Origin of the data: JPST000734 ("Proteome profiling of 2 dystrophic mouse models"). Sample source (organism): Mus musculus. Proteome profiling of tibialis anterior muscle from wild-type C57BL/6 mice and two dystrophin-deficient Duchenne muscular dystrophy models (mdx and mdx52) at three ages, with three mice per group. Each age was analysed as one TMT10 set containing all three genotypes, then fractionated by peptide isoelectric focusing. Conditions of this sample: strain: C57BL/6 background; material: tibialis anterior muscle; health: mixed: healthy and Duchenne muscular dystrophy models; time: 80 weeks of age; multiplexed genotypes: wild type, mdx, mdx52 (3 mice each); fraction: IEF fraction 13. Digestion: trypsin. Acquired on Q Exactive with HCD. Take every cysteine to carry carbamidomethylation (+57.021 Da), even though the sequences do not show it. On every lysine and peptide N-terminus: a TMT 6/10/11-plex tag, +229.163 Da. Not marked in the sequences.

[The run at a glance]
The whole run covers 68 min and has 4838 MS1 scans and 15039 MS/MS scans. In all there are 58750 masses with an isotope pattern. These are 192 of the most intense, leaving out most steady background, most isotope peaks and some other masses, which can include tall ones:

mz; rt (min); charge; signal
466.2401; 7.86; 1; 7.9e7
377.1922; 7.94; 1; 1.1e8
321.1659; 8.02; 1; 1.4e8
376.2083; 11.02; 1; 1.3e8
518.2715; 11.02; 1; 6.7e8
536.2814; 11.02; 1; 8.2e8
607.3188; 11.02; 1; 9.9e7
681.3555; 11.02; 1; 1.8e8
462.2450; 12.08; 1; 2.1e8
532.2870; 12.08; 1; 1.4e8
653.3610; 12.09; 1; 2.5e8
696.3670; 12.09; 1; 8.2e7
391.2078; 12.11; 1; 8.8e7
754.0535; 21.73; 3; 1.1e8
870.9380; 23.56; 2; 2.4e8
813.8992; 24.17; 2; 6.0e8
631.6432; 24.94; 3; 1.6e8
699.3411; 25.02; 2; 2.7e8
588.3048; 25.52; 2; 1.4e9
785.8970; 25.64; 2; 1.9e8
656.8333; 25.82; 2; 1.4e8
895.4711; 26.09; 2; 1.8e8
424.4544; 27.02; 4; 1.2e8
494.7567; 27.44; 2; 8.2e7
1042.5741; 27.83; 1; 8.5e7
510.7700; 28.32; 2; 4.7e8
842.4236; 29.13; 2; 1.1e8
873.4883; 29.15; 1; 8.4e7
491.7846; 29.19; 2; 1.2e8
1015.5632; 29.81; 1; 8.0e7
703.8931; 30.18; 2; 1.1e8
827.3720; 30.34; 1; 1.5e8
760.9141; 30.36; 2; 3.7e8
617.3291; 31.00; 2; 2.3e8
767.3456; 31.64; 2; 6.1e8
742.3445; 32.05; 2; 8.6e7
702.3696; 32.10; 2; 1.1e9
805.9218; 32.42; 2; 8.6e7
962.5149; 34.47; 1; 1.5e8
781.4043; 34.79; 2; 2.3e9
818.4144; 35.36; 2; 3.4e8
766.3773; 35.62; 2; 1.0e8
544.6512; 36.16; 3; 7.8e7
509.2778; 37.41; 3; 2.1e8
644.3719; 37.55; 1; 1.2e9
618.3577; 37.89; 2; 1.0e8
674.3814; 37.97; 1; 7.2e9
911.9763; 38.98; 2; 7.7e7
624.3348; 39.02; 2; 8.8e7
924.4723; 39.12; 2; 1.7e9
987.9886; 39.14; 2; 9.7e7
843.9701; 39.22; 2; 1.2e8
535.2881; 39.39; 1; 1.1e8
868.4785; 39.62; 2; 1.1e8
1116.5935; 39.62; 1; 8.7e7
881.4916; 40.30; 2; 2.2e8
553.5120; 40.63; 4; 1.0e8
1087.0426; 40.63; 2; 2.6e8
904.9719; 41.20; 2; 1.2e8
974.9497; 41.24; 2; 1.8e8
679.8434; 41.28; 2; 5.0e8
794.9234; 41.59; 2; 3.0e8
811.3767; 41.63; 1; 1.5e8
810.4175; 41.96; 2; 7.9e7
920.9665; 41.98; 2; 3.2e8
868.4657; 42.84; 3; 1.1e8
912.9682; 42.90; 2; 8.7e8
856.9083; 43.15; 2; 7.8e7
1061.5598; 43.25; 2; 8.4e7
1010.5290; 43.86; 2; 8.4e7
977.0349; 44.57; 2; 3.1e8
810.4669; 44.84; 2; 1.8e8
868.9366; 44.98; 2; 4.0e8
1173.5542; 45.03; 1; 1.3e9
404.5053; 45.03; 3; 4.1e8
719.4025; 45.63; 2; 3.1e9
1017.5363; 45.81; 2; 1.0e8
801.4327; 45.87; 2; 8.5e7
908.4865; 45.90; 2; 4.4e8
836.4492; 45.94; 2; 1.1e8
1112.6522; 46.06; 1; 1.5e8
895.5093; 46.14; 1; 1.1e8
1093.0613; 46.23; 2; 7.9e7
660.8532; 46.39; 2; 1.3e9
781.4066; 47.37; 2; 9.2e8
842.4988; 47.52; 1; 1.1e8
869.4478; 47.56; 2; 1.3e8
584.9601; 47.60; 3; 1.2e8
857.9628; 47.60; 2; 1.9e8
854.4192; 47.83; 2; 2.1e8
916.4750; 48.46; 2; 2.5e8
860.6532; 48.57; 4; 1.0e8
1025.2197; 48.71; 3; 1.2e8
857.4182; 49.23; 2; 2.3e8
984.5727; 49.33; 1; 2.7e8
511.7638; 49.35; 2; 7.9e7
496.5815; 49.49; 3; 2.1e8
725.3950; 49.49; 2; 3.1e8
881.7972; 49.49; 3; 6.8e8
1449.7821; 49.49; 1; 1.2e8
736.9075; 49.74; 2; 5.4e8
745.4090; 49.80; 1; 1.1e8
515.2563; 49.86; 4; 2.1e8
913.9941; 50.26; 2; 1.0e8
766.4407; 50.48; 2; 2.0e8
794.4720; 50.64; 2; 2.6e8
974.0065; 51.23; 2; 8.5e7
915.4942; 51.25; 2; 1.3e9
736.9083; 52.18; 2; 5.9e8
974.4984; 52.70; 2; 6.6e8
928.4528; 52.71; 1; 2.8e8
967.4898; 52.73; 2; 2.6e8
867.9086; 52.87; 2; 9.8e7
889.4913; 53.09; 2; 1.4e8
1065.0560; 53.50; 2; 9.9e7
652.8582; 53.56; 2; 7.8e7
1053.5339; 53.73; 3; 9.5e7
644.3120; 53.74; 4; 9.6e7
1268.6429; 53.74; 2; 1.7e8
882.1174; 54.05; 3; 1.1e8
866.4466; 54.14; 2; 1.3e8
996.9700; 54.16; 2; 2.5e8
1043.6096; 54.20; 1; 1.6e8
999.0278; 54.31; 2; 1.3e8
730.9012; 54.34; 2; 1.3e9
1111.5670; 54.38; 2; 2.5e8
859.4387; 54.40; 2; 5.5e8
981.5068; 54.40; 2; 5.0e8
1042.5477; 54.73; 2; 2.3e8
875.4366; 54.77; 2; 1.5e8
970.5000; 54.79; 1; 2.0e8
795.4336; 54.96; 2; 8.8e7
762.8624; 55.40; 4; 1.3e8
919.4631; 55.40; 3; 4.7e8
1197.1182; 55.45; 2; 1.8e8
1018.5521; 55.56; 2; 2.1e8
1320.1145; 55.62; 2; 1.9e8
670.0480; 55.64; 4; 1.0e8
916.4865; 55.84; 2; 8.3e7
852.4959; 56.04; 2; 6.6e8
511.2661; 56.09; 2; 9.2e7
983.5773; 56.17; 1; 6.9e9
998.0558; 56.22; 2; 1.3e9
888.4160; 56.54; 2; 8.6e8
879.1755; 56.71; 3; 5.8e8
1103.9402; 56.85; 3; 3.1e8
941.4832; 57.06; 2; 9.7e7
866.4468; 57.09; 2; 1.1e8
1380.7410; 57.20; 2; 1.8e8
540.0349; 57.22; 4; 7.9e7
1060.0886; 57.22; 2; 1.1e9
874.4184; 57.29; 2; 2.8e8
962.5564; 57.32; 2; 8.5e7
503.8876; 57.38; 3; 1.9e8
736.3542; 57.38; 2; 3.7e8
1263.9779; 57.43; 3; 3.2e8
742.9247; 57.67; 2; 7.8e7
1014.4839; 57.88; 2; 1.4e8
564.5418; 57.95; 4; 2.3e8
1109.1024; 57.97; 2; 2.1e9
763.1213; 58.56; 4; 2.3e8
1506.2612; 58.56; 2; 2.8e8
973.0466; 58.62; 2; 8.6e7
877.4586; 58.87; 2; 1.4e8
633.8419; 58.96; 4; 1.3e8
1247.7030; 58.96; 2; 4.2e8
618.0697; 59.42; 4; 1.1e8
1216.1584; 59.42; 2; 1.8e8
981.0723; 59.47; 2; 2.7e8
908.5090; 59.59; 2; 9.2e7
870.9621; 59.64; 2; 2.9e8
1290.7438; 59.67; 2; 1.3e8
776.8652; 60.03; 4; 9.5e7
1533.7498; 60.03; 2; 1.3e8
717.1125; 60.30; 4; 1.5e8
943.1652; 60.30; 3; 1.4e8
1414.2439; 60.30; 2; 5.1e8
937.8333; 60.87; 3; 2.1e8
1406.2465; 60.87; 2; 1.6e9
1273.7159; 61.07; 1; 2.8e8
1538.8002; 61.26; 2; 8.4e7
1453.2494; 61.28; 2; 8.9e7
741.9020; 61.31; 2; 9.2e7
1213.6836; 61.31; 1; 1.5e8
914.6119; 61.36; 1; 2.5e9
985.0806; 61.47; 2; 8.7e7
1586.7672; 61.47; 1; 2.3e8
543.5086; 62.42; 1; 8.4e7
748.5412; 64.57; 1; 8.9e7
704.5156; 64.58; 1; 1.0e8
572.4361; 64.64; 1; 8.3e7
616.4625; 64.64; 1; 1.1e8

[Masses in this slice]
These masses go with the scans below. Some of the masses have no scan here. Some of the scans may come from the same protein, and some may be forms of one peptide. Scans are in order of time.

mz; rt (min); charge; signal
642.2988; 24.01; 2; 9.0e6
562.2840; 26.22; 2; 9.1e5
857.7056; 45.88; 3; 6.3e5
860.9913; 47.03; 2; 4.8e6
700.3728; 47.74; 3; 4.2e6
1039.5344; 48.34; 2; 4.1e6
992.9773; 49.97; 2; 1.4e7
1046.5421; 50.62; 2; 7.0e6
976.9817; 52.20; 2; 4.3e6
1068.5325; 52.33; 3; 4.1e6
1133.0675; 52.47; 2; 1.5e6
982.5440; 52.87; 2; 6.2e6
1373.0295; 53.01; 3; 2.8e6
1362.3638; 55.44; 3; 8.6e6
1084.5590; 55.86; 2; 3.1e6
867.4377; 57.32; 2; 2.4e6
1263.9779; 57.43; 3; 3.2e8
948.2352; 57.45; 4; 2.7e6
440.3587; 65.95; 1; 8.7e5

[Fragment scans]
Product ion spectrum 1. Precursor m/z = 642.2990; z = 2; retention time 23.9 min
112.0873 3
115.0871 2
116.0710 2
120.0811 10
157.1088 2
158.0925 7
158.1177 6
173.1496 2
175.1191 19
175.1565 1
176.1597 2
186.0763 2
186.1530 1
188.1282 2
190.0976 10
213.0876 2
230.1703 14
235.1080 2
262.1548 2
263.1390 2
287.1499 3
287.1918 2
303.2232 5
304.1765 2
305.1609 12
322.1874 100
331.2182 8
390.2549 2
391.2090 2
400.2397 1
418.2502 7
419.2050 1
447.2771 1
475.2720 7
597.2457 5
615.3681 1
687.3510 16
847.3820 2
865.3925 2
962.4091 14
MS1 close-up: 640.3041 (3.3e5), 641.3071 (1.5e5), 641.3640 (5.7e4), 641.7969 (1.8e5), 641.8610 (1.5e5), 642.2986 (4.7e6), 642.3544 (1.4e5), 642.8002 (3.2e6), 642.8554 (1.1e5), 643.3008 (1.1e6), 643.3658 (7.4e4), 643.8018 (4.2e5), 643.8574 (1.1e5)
Matched peaks: 112.0873 imm. R-NH3 | 120.0811 imm. F | 157.1088 y1-H2O | 158.0925 y1-NH3 | 175.1191 y1 | 213.0876 int PD | 230.1703 whole tag | 303.2232 a1 | 304.1765 y2-H2O | 305.1609 y2-NH3 | 322.1874 y2 | 331.2182 b1 | 390.2549 a2 | 400.2397 b2-H2O | 418.2502 b2 | 419.2050 y3-H2O | 447.2771 a3 | 475.2720 b3 | 597.2457 y4 | 687.3510 b5 | 847.3820 b6 | 962.4091 b7
Proposed sequence: TSGPDCN[+0.9840]FR, 99%
From: Titin (Ttn, A2ASS6)

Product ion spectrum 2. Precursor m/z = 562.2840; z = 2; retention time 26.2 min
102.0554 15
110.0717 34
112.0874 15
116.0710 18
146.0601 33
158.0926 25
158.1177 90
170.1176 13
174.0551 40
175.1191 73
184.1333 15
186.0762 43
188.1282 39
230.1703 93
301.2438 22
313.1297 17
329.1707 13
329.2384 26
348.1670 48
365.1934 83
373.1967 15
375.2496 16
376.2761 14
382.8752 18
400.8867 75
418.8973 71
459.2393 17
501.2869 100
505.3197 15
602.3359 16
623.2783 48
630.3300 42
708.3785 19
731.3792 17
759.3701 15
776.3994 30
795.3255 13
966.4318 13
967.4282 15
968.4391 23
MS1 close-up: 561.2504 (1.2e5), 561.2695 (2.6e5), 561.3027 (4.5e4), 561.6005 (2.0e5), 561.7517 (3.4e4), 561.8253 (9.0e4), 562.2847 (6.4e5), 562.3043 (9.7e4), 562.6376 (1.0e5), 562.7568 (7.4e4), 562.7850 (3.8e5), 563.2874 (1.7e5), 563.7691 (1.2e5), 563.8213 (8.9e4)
Matched peaks: 102.0554 imm. E | 112.0874 imm. R-NH3 | 158.0926 y1-NH3 | 175.1191 y1 | 230.1703 whole tag | 301.2438 a1 | 329.2384 b1 | 348.1670 y2-NH3 | 365.1934 y2 | 501.2869 b3 | 602.3359 a4 | 623.2783 y4 | 630.3300 b4 | 731.3792 a5 | 759.3701 b5 | 795.3255 y6
Proposed sequence: VGDEEW[+3.9949]R, 90%
From: Titin (Ttn, A2ASS6)

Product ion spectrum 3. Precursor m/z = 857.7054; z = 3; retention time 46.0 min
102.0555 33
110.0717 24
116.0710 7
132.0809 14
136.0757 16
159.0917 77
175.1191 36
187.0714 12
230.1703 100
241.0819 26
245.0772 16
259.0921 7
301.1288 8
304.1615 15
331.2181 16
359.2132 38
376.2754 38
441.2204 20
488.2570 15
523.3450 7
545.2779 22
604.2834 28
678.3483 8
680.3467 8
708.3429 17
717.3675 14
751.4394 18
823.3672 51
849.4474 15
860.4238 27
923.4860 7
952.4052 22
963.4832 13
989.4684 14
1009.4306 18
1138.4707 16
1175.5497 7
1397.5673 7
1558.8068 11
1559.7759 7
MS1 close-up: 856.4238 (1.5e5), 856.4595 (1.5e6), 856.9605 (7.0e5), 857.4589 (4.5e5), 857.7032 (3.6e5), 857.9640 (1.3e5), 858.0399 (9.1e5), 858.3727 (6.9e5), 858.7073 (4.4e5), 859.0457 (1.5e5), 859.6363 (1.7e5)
Matched peaks: 102.0555 imm. E | 110.0717 imm. H | 136.0757 imm. Y | 159.0917 imm. W | 175.1191 y1 | 187.0714 int EG | 230.1703 whole tag | 241.0819 int EE-H2O | 245.0772 int DE | 259.0921 int EE | 301.1288 int YH | 304.1615 y2 | 331.2181 a1 | 359.2132 b1 | 441.2204 y3 | 488.2570 b2 | 545.2779 b3 | 604.2834 y4 | 680.3467 a4 | 708.3429 b4 | 717.3675 y5 | 823.3672 b5 | 860.4238 y6 | 952.4052 b6 | 989.4684 y7 | 1009.4306 b7 | 1138.4707 b8 | 1175.5497 y8
Proposed sequence: EEGYDEGEEEWEE[+14.0157]IYHER, 90%
From: Titin (Ttn, A2ASS6)

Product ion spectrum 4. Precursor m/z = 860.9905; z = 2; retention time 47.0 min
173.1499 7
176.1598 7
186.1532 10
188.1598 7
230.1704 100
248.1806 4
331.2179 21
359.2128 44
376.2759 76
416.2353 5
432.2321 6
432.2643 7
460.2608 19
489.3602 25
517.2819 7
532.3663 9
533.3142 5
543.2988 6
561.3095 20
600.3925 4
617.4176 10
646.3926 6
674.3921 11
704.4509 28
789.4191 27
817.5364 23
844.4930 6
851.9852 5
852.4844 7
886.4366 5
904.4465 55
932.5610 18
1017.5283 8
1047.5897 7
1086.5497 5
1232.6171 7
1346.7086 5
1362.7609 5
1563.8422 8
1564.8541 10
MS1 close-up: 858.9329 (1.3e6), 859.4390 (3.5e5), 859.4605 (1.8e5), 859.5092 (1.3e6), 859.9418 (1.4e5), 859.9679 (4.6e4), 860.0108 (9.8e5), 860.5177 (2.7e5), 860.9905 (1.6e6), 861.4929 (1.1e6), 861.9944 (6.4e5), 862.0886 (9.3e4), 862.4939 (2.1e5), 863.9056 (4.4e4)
Matched peaks: 230.1704 whole tag | 331.2179 a1 | 359.2128 b1 | 376.2759 y1 | 432.2643 a2 | 460.2608 b2 | 489.3602 y2 | 533.3142 a3 | 543.2988 b3-H2O | 561.3095 b3 | 600.3925 y3-NH3 | 617.4176 y3 | 646.3926 a4 | 674.3921 b4 | 704.4509 y4 | 789.4191 b5 | 817.5364 y5 | 851.9852 prec-H2O++ | 852.4844 prec-NH3++ | 886.4366 b6-H2O | 904.4465 b6 | 932.5610 y6 | 1017.5283 b7 | 1047.5897 y7 | 1086.5497 b8-H2O | 1232.6171 b9 | 1362.7609 y10
Proposed sequence: ETTLDDISQIK, 99%
From: Titin (Ttn, A2ASS6)

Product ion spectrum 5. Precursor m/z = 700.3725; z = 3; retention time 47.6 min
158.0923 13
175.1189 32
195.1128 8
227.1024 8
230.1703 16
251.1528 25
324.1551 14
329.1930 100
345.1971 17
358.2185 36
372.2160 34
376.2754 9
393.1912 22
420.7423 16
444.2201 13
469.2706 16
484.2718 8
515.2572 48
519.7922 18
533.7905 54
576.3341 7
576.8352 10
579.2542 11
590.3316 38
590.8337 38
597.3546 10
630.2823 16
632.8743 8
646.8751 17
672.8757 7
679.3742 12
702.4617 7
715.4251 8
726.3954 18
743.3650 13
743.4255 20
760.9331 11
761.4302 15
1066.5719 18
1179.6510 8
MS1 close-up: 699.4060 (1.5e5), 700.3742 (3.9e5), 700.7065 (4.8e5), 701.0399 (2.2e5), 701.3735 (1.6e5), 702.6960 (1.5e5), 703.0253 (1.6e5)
Matched peaks: 158.0923 y1-NH3 | 175.1189 y1 | 195.1128 int PP | 227.1024 int EP | 230.1703 whole tag | 251.1528 b2++ | 324.1551 int EPP | 329.1930 y3-CH4SO | 345.1971 b1 | 372.2160 b4++ | 393.1912 y3 | 420.7423 b5++ | 444.2201 y4-CH4SO | 469.2706 b6++ | 484.2718 b2-NH3 | 515.2572 y5-CH4SO | 533.7905 b7++ | 579.2542 y5 | 590.3316 b8++ | 590.8337 b8++ isotope | 597.3546 b3-NH3 | 630.2823 y6-CH4SO | 646.8751 b9++ | 715.4251 a4 | 726.3954 b4-NH3 | 743.3650 y13++ | 743.4255 b4 | 760.9331 b11++ | 761.4302 b11++ isotope | 1066.5719 b7 | 1179.6510 b8
Proposed sequence: DRLEPPELILDAN[+0.9840]M[+15.9949]AR, 98%
From: Titin (Ttn, A2ASS6)

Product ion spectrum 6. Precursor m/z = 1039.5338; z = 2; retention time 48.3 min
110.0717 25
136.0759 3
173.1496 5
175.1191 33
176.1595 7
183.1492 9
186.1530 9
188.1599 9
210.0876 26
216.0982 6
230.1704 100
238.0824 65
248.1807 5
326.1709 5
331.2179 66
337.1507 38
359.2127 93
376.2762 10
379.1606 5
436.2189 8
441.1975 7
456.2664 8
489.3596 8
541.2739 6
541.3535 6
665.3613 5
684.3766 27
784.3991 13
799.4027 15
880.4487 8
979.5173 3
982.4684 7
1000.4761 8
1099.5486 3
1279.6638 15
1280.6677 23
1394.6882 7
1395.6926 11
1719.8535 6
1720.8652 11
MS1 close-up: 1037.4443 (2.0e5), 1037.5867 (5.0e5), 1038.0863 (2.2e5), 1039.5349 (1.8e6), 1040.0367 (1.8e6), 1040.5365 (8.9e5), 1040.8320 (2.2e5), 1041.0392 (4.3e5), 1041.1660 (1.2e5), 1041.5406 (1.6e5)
Matched peaks: 136.0759 imm. Y | 175.1191 y1 | 216.0982 int TN | 230.1704 whole tag | 326.1709 int PLD | 331.2179 a1 | 359.2127 b1 | 379.1606 int TNY | 441.1975 int PLDD | 456.2664 b2 | 541.3535 a3 | 665.3613 y5 | 684.3766 b4 | 799.4027 b5 | 880.4487 y7 | 979.5173 y8 | 982.4684 b8-H2O | 1000.4761 b8 | 1099.5486 b9 | 1279.6638 y12 | 1280.6677 y12 isotope | 1394.6882 y13 | 1395.6926 b12-H2O | 1719.8535 y16 | 1720.8652 y16 isotope
Proposed sequence: EPLDDGGSVVTNYVVER, 99%
From: Titin (Ttn, A2ASS6)

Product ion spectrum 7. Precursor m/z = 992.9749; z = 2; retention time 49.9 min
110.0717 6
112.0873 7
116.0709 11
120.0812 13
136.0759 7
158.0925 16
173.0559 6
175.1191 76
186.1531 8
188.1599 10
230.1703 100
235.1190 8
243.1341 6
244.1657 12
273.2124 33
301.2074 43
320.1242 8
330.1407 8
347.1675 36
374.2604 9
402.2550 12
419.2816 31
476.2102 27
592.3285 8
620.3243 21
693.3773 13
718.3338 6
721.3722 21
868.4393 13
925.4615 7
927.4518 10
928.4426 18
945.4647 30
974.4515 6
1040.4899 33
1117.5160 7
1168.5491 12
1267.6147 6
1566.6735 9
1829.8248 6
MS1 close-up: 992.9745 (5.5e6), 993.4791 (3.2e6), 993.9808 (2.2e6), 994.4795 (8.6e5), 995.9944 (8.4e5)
Matched peaks: 112.0873 imm. R-NH3 | 120.0812 imm. F | 158.0925 y1-NH3 | 173.0559 int GD | 175.1191 y1 | 230.1703 whole tag | 243.1341 int LE | 273.2124 a1 | 301.2074 b1 | 320.1242 int TW[+31.9898] | 330.1407 y3-NH3 | 347.1675 y3 | 374.2604 a2 | 402.2550 b2 | 476.2102 y4 | 592.3285 a3 | 620.3243 b3 | 693.3773 a4 | 718.3338 y6 | 721.3722 b4 | 868.4393 b5 | 925.4615 b6 | 927.4518 y8-H2O | 928.4426 y8-NH3 | 945.4647 y8 | 1040.4899 b7 | 1117.5160 y10 | 1168.5491 b8 | 1267.6147 b9 | 1566.6735 y13-NH3
Proposed sequence: ATW[+31.9898]TFGDQVLEEGDR, 90%
From: Titin (Ttn, A2ASS6)

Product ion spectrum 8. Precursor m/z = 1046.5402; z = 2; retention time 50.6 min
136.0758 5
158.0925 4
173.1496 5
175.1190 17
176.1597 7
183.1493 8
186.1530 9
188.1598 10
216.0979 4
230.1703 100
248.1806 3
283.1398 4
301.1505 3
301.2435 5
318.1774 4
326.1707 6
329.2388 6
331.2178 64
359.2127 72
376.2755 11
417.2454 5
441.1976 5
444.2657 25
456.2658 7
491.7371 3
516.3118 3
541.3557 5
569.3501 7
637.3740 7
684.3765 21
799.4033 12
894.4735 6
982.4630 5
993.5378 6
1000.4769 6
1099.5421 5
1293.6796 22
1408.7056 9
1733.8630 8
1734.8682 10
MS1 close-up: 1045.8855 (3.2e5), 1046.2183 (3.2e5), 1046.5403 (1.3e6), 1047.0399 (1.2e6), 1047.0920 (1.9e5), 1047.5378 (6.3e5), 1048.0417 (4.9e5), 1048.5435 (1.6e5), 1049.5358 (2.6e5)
Against scan 6, this peptide measures about 14.01 Da heavier. Shared peaks include scan 6's b1, b2, b4, b5, b8, b9 and y1. Moved by the same mass: scan 6's y7 to 894.4735, y8 to 993.5378, y12 to 1293.6796, y13 to 1408.7056, y16 to 1733.8630.
Matched peaks: 136.0758 imm. Y | 158.0925 y1-NH3 | 175.1190 y1 | 216.0979 int TN | 230.1703 whole tag | 301.1505 y2-NH3 | 318.1774 y2 | 326.1707 int PLD | 331.2178 a1 | 359.2127 b1 | 417.2454 y3 | 441.1976 int PLDD | 456.2658 b2 | 516.3118 y4 | 541.3557 a3 | 569.3501 b3 | 684.3765 b4 | 799.4033 b5 | 894.4735 y7 | 982.4630 b8-H2O | 993.5378 y8 | 1000.4769 b8 | 1099.5421 b9 | 1293.6796 y12 | 1408.7056 y13 | 1733.8630 y16 | 1734.8682 y16 isotope
Proposed sequence: EPLDDGGSVVTNYVVE[+14.0157]R, 90%
From: Titin (Ttn, A2ASS6)

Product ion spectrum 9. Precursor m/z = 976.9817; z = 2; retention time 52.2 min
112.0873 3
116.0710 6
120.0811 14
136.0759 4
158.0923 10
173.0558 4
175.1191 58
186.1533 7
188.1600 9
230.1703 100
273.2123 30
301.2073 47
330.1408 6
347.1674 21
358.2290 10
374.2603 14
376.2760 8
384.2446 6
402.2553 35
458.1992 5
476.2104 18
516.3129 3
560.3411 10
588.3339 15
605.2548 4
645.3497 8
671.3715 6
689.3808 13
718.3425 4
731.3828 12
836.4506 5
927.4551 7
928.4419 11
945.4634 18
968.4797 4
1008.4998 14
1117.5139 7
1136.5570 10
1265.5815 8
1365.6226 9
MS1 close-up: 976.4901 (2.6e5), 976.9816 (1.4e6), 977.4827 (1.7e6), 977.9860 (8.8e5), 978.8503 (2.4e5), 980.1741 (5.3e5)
Compared with scan 7, the neutral mass is about 31.99 Da lighter. Recurring here: that scan's b1, b2, y1, y3, y4, y6, y8 and y10. Moved by the same mass: that scan's b3 to 588.3339, b4 to 689.3808, b5 to 836.4506, b7 to 1008.4998, b8 to 1136.5570.
Matched peaks: 112.0873 imm. R-NH3 | 120.0811 imm. F | 158.0923 y1-NH3 | 173.0558 int GD | 175.1191 y1 | 230.1703 whole tag | 273.2123 a1 | 301.2073 b1 | 330.1408 y3-NH3 | 347.1674 y3 | 374.2603 a2 | 384.2446 b2-H2O | 402.2553 b2 | 458.1992 y4-H2O | 476.2104 y4 | 560.3411 a3 | 588.3339 b3 | 605.2548 y5 | 671.3715 b4-H2O | 689.3808 b4 | 718.3425 y6 | 836.4506 b5 | 927.4551 y8-H2O | 928.4419 y8-NH3 | 945.4634 y8 | 1008.4998 b7 | 1117.5139 y10 | 1136.5570 b8 | 1365.6226 y12
Proposed sequence: ATWTFGDQVLEEGDR, 99%
From: Titin (Ttn, A2ASS6)

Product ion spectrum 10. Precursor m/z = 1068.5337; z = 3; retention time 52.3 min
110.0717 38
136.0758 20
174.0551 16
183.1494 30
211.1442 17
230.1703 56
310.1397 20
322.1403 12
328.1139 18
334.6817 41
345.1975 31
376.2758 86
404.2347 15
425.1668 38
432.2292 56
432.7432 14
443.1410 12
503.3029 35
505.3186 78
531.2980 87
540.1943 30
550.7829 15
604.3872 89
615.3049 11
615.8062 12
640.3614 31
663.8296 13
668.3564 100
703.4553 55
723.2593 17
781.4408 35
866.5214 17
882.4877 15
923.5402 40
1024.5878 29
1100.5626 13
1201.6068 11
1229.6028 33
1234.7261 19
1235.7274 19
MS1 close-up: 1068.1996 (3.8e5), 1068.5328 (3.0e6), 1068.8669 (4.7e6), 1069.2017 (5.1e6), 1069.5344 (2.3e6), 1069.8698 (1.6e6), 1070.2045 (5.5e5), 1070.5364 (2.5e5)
Matched peaks: 110.0717 imm. H | 136.0758 imm. Y | 183.1494 int PL-CO | 211.1442 int PL | 230.1703 whole tag | 310.1397 int PPD | 322.1403 int TGY | 328.1139 int PDD | 334.6817 b4++ | 345.1975 b1 | 376.2758 y1 | 404.2347 a2 | 425.1668 int PPDD | 432.2292 b2 | 432.7432 b6-H2O++ | 443.1410 int PDDD | 503.3029 a3 | 505.3186 y2 | 531.2980 b3 | 540.1943 int PPDDD | 550.7829 b7++ | 604.3872 y3 | 615.3049 b8++ | 615.8062 b8++ isotope | 640.3614 a4 | 663.8296 b9++ | 668.3564 b4 | 703.4553 y4 | 781.4408 b5 | 866.5214 y5 | 882.4877 b6 | 923.5402 y6 | 1024.5878 y7 | 1100.5626 b7 | 1201.6068 a8 | 1229.6028 b8 | 1234.7261 y9 | 1235.7274 y9 isotope
Proposed sequence: DSVHLTW[+31.9898]EPPDDDGGSPLTGYVVEK, 90%
From: Titin (Ttn, A2ASS6)

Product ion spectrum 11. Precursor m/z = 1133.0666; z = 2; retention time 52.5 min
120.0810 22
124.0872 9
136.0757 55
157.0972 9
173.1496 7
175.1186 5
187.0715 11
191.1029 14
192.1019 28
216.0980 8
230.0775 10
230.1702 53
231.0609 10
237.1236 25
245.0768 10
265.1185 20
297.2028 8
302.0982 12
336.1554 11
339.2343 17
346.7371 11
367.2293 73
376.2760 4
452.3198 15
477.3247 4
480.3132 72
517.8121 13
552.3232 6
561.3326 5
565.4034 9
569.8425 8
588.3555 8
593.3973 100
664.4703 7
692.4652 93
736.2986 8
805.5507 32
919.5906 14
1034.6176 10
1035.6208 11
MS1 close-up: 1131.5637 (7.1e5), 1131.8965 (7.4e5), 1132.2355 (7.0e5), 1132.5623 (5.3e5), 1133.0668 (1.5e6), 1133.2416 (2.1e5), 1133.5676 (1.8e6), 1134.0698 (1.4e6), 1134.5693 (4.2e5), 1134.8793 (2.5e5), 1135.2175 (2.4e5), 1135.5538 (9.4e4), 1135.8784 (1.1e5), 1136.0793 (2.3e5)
Matched peaks: 120.0810 imm. F | 136.0757 imm. Y | 157.0972 int GV | 187.0715 int EG | 191.1029 y2 | 216.0980 int SQ | 230.0775 int ND | 230.1702 whole tag | 231.0609 int DD | 237.1236 int YT-CO | 245.0768 int DE | 265.1185 int YT | 302.0982 int DEG | 336.1554 y3-H2O | 339.2343 a1 | 367.2293 b1 | 452.3198 a2 | 480.3132 b2 | 565.4034 a3 | 593.3973 b3 | 664.4703 a4 | 692.4652 b4 | 805.5507 b5 | 919.5906 b6 | 1034.6176 b7 | 1035.6208 b7 isotope
Proposed sequence: HILVINDSQFDDEGVYTA, 90%
From: Titin (Ttn, A2ASS6)

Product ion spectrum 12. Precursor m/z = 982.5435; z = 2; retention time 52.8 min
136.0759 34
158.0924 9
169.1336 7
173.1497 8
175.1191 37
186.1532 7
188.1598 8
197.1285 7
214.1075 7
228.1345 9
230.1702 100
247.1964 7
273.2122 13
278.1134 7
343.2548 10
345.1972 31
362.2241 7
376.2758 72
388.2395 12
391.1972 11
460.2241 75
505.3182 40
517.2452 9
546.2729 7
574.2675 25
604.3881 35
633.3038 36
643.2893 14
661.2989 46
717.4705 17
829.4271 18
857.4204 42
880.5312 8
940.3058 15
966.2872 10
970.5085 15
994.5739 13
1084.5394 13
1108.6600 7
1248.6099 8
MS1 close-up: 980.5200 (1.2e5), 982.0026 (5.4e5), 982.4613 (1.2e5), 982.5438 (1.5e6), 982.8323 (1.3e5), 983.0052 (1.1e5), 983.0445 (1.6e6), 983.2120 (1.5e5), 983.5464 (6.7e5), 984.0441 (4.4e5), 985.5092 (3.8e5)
Matched peaks: 136.0759 imm. Y | 169.1336 int PV-CO | 197.1285 int PV | 228.1345 int IN | 230.1702 whole tag | 278.1134 int NY | 345.1972 b1 | 376.2758 y1 | 391.1972 int INY | 460.2241 b2 | 505.3182 y2 | 517.2452 b3 | 546.2729 a4 | 574.2675 b4 | 604.3881 y3 | 633.3038 a5 | 643.2893 b5-H2O | 661.2989 b5 | 717.4705 y4 | 829.4271 a7 | 857.4204 b7 | 880.5312 y5 | 970.5085 b8 | 994.5739 y6 | 1084.5394 b9
Proposed sequence: DDGGSPVINYIVEK, 99%
From: Titin (Ttn, A2ASS6)

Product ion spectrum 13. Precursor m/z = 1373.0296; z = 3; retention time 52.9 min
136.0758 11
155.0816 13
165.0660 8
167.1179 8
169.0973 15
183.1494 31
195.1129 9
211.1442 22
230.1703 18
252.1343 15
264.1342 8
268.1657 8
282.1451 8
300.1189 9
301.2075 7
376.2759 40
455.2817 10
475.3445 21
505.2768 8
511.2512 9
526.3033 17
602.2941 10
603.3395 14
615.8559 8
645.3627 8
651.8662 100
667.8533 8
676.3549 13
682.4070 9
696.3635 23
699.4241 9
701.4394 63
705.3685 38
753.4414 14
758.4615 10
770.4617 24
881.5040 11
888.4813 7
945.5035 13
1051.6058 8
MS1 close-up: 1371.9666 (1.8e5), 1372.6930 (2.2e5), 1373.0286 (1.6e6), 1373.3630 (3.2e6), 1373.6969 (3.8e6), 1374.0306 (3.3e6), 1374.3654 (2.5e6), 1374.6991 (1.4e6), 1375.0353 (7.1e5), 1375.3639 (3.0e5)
Matched peaks: 136.0758 imm. Y | 230.1703 whole tag | 252.1343 int GPP | 264.1342 int PPS-H2O | 268.1657 int IGP | 282.1451 int PPS | 300.1189 int PSD | 301.2075 b1 | 376.2759 y1 | 455.2817 b3-CH4SO | 475.3445 y2 | 511.2512 int PAVAGD | 682.4070 b5-CH4SO | 696.3635 y11-H2O++ | 701.4394 y4 | 705.3685 y11++ | 753.4414 b6-CH4SO | 881.5040 b8-CH4SO | 888.4813 b7 | 945.5035 b8 | 1051.6058 b10-CH4SO
Proposed sequence: AM[+15.9949]AINAAGIGPPSEPSDPAVAGDPIYPP[+15.9949]GPPSCPEVK, 30%
From: Titin (Ttn, A2ASS6), if the peptide is right

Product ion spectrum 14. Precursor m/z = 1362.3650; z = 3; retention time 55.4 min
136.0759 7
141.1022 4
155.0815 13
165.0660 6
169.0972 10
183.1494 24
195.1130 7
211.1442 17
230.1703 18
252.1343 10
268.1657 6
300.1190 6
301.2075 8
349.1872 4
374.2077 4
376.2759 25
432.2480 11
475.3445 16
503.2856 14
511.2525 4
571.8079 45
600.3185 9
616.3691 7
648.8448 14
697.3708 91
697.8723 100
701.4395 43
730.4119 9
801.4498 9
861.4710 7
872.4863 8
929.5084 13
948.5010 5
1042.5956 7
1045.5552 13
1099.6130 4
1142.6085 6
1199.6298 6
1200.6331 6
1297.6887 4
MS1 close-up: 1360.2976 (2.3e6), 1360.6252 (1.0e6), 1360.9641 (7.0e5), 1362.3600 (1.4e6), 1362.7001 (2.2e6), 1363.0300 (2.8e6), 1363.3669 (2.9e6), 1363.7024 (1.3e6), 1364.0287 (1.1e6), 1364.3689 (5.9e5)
Matched peaks: 136.0759 imm. Y | 141.1022 int PA-CO | 155.0815 int GP | 169.0972 int PA | 183.1494 int PI-CO | 195.1130 int PP | 211.1442 int PI | 230.1703 whole tag | 252.1343 int GPP | 268.1657 int IGP | 300.1190 int PSD | 301.2075 b1 | 349.1872 int PPGP | 374.2077 int PIY | 376.2759 y1 | 432.2480 b2 | 475.3445 y2 | 503.2856 b3 | 511.2525 int PAVAGD | 571.8079 y8++ | 600.3185 y9++ | 616.3691 b4 | 648.8448 y10++ | 697.3708 y11++ | 697.8723 y11++ isotope | 701.4395 y4 | 730.4119 b5 | 801.4498 b6 | 861.4710 y5 | 872.4863 b7 | 929.5084 b8 | 948.5010 y6 | 1042.5956 b9 | 1045.5552 y7 | 1099.6130 b10 | 1142.6085 y8 | 1199.6298 y9 | 1200.6331 y9 isotope
Proposed sequence: AMAINAAGIGPPSEPSDPAVAGDPIYPPGPPSCPEVK, 99%
From: Titin (Ttn, A2ASS6)

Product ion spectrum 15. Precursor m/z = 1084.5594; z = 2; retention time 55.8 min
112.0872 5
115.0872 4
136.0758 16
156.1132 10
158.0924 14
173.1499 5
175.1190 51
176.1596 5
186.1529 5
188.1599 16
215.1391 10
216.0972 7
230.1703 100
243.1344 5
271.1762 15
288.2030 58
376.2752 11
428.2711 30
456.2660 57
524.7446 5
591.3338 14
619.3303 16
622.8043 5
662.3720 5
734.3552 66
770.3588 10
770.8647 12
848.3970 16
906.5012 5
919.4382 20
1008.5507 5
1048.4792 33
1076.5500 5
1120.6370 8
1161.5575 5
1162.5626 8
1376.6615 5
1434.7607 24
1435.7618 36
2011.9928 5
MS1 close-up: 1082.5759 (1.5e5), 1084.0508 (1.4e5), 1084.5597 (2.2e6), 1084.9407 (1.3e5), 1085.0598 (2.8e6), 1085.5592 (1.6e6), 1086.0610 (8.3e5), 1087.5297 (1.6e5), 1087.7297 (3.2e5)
Matched peaks: 112.0872 imm. R-NH3 | 136.0758 imm. Y | 158.0924 y1-NH3 | 175.1190 y1 | 215.1391 int IT | 216.0972 int TN | 230.1703 whole tag | 243.1344 int EI | 271.1762 y2-NH3 | 288.2030 y2 | 428.2711 a2 | 456.2660 b2 | 591.3338 a3 | 619.3303 b3 | 734.3552 b4 | 848.3970 b6 | 906.5012 y7 | 919.4382 b7 | 1048.4792 b8 | 1120.6370 y9 | 1161.5575 b9 | 1376.6615 b11 | 1434.7607 y13 | 1435.7618 y13 isotope
Proposed sequence: PEYDGGAEITNYVIELR, 99%
From: Titin (Ttn, A2ASS6)

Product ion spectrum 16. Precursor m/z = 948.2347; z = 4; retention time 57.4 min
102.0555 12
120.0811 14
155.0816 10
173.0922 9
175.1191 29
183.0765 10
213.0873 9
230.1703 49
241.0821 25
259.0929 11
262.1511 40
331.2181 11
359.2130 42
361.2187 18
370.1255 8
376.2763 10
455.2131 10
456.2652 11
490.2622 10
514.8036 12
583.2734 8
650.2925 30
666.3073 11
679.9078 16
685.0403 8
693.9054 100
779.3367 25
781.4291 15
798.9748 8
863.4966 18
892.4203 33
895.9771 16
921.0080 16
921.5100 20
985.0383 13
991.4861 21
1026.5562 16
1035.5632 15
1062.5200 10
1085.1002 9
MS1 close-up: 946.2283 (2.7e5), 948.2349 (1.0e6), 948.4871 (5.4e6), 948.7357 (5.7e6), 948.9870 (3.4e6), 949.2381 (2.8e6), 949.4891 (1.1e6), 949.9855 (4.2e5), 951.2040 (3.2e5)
Matched peaks: 102.0555 imm. E | 120.0811 imm. F | 155.0816 int AT-H2O | 173.0922 int AT | 175.1191 y1 | 230.1703 whole tag | 241.0821 int EE-H2O | 259.0929 int EE | 262.1511 y2 | 331.2181 a1 | 359.2130 b1 | 361.2187 y3 | 455.2131 int PLED | 456.2652 b2 | 490.2622 y4 | 583.2734 int PLEDQ | 650.2925 y5 | 693.9054 b8++ | 779.3367 y6 | 781.4291 b5 | 798.9748 b10++ | 863.4966 b11++ | 892.4203 y7 | 921.0080 b12++ | 921.5100 b12++ isotope | 985.0383 b13++ | 991.4861 y8 | 1026.5562 b14-H2O++ | 1035.5632 b14++ | 1062.5200 y9 | 1085.1002 b15++
Proposed sequence: EPPVEFTKPLEDQTVEEEATAVLECEVSR, 99%
From: Titin (Ttn, A2ASS6)

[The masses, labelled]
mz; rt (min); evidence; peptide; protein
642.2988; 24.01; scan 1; TSGPDCN[+0.9840]FR; Ttn
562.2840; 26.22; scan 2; VGDEEW[+3.9949]R; Ttn
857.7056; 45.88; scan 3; EEGYDEGEEEWEE[+14.0157]IYHER; Ttn
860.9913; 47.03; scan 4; ETTLDDISQIK; Ttn
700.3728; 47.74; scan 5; DRLEPPELILDAN[+0.9840]M[+15.9949]AR; Ttn
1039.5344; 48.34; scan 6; EPLDDGGSVVTNYVVER; Ttn
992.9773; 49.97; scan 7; ATW[+31.9898]TFGDQVLEEGDR; Ttn
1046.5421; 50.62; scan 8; EPLDDGGSVVTNYVVE[+14.0157]R; Ttn
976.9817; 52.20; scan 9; ATWTFGDQVLEEGDR; Ttn
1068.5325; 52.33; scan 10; DSVHLTW[+31.9898]EPPDDDGGSPLTGYVVEK; Ttn
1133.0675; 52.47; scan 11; HILVINDSQFDDEGVYTA; Ttn
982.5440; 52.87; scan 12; DDGGSPVINYIVEK; Ttn
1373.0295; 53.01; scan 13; AM[+15.9949]AINAAGIGPPSEPSDPAVAGDPIYPP[+15.9949]GPPSCPEVK (only a guess); Ttn, if the peptide is right
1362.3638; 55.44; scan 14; AMAINAAGIGPPSEPSDPAVAGDPIYPPGPPSCPEVK; Ttn
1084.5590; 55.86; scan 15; PEYDGGAEITNYVIELR; Ttn
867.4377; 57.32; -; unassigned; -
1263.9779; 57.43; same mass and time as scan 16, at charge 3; EPPVEFTKPLEDQTVEEEATAVLECEVSR; Ttn
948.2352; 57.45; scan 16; EPPVEFTKPLEDQTVEEEATAVLECEVSR; Ttn
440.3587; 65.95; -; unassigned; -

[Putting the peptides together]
- Scans 1, 2, 3, 4, 5, 6, 7, 8, 9, 10, 11, 12, 14, 15 and 16: 13 peptides of Titin (Ttn, A2ASS6). These scans cover residues 10017-10034, 13328-13345, 13423-13433, 14071-14099, 15003-15019, 15215-15229, 15291-15315, 16025-16033, 17467-17503, 18943-18949, 19000-19015, 19121-19137 and 19419-19432 of its 35213 residues. Scan 13 may belong here too.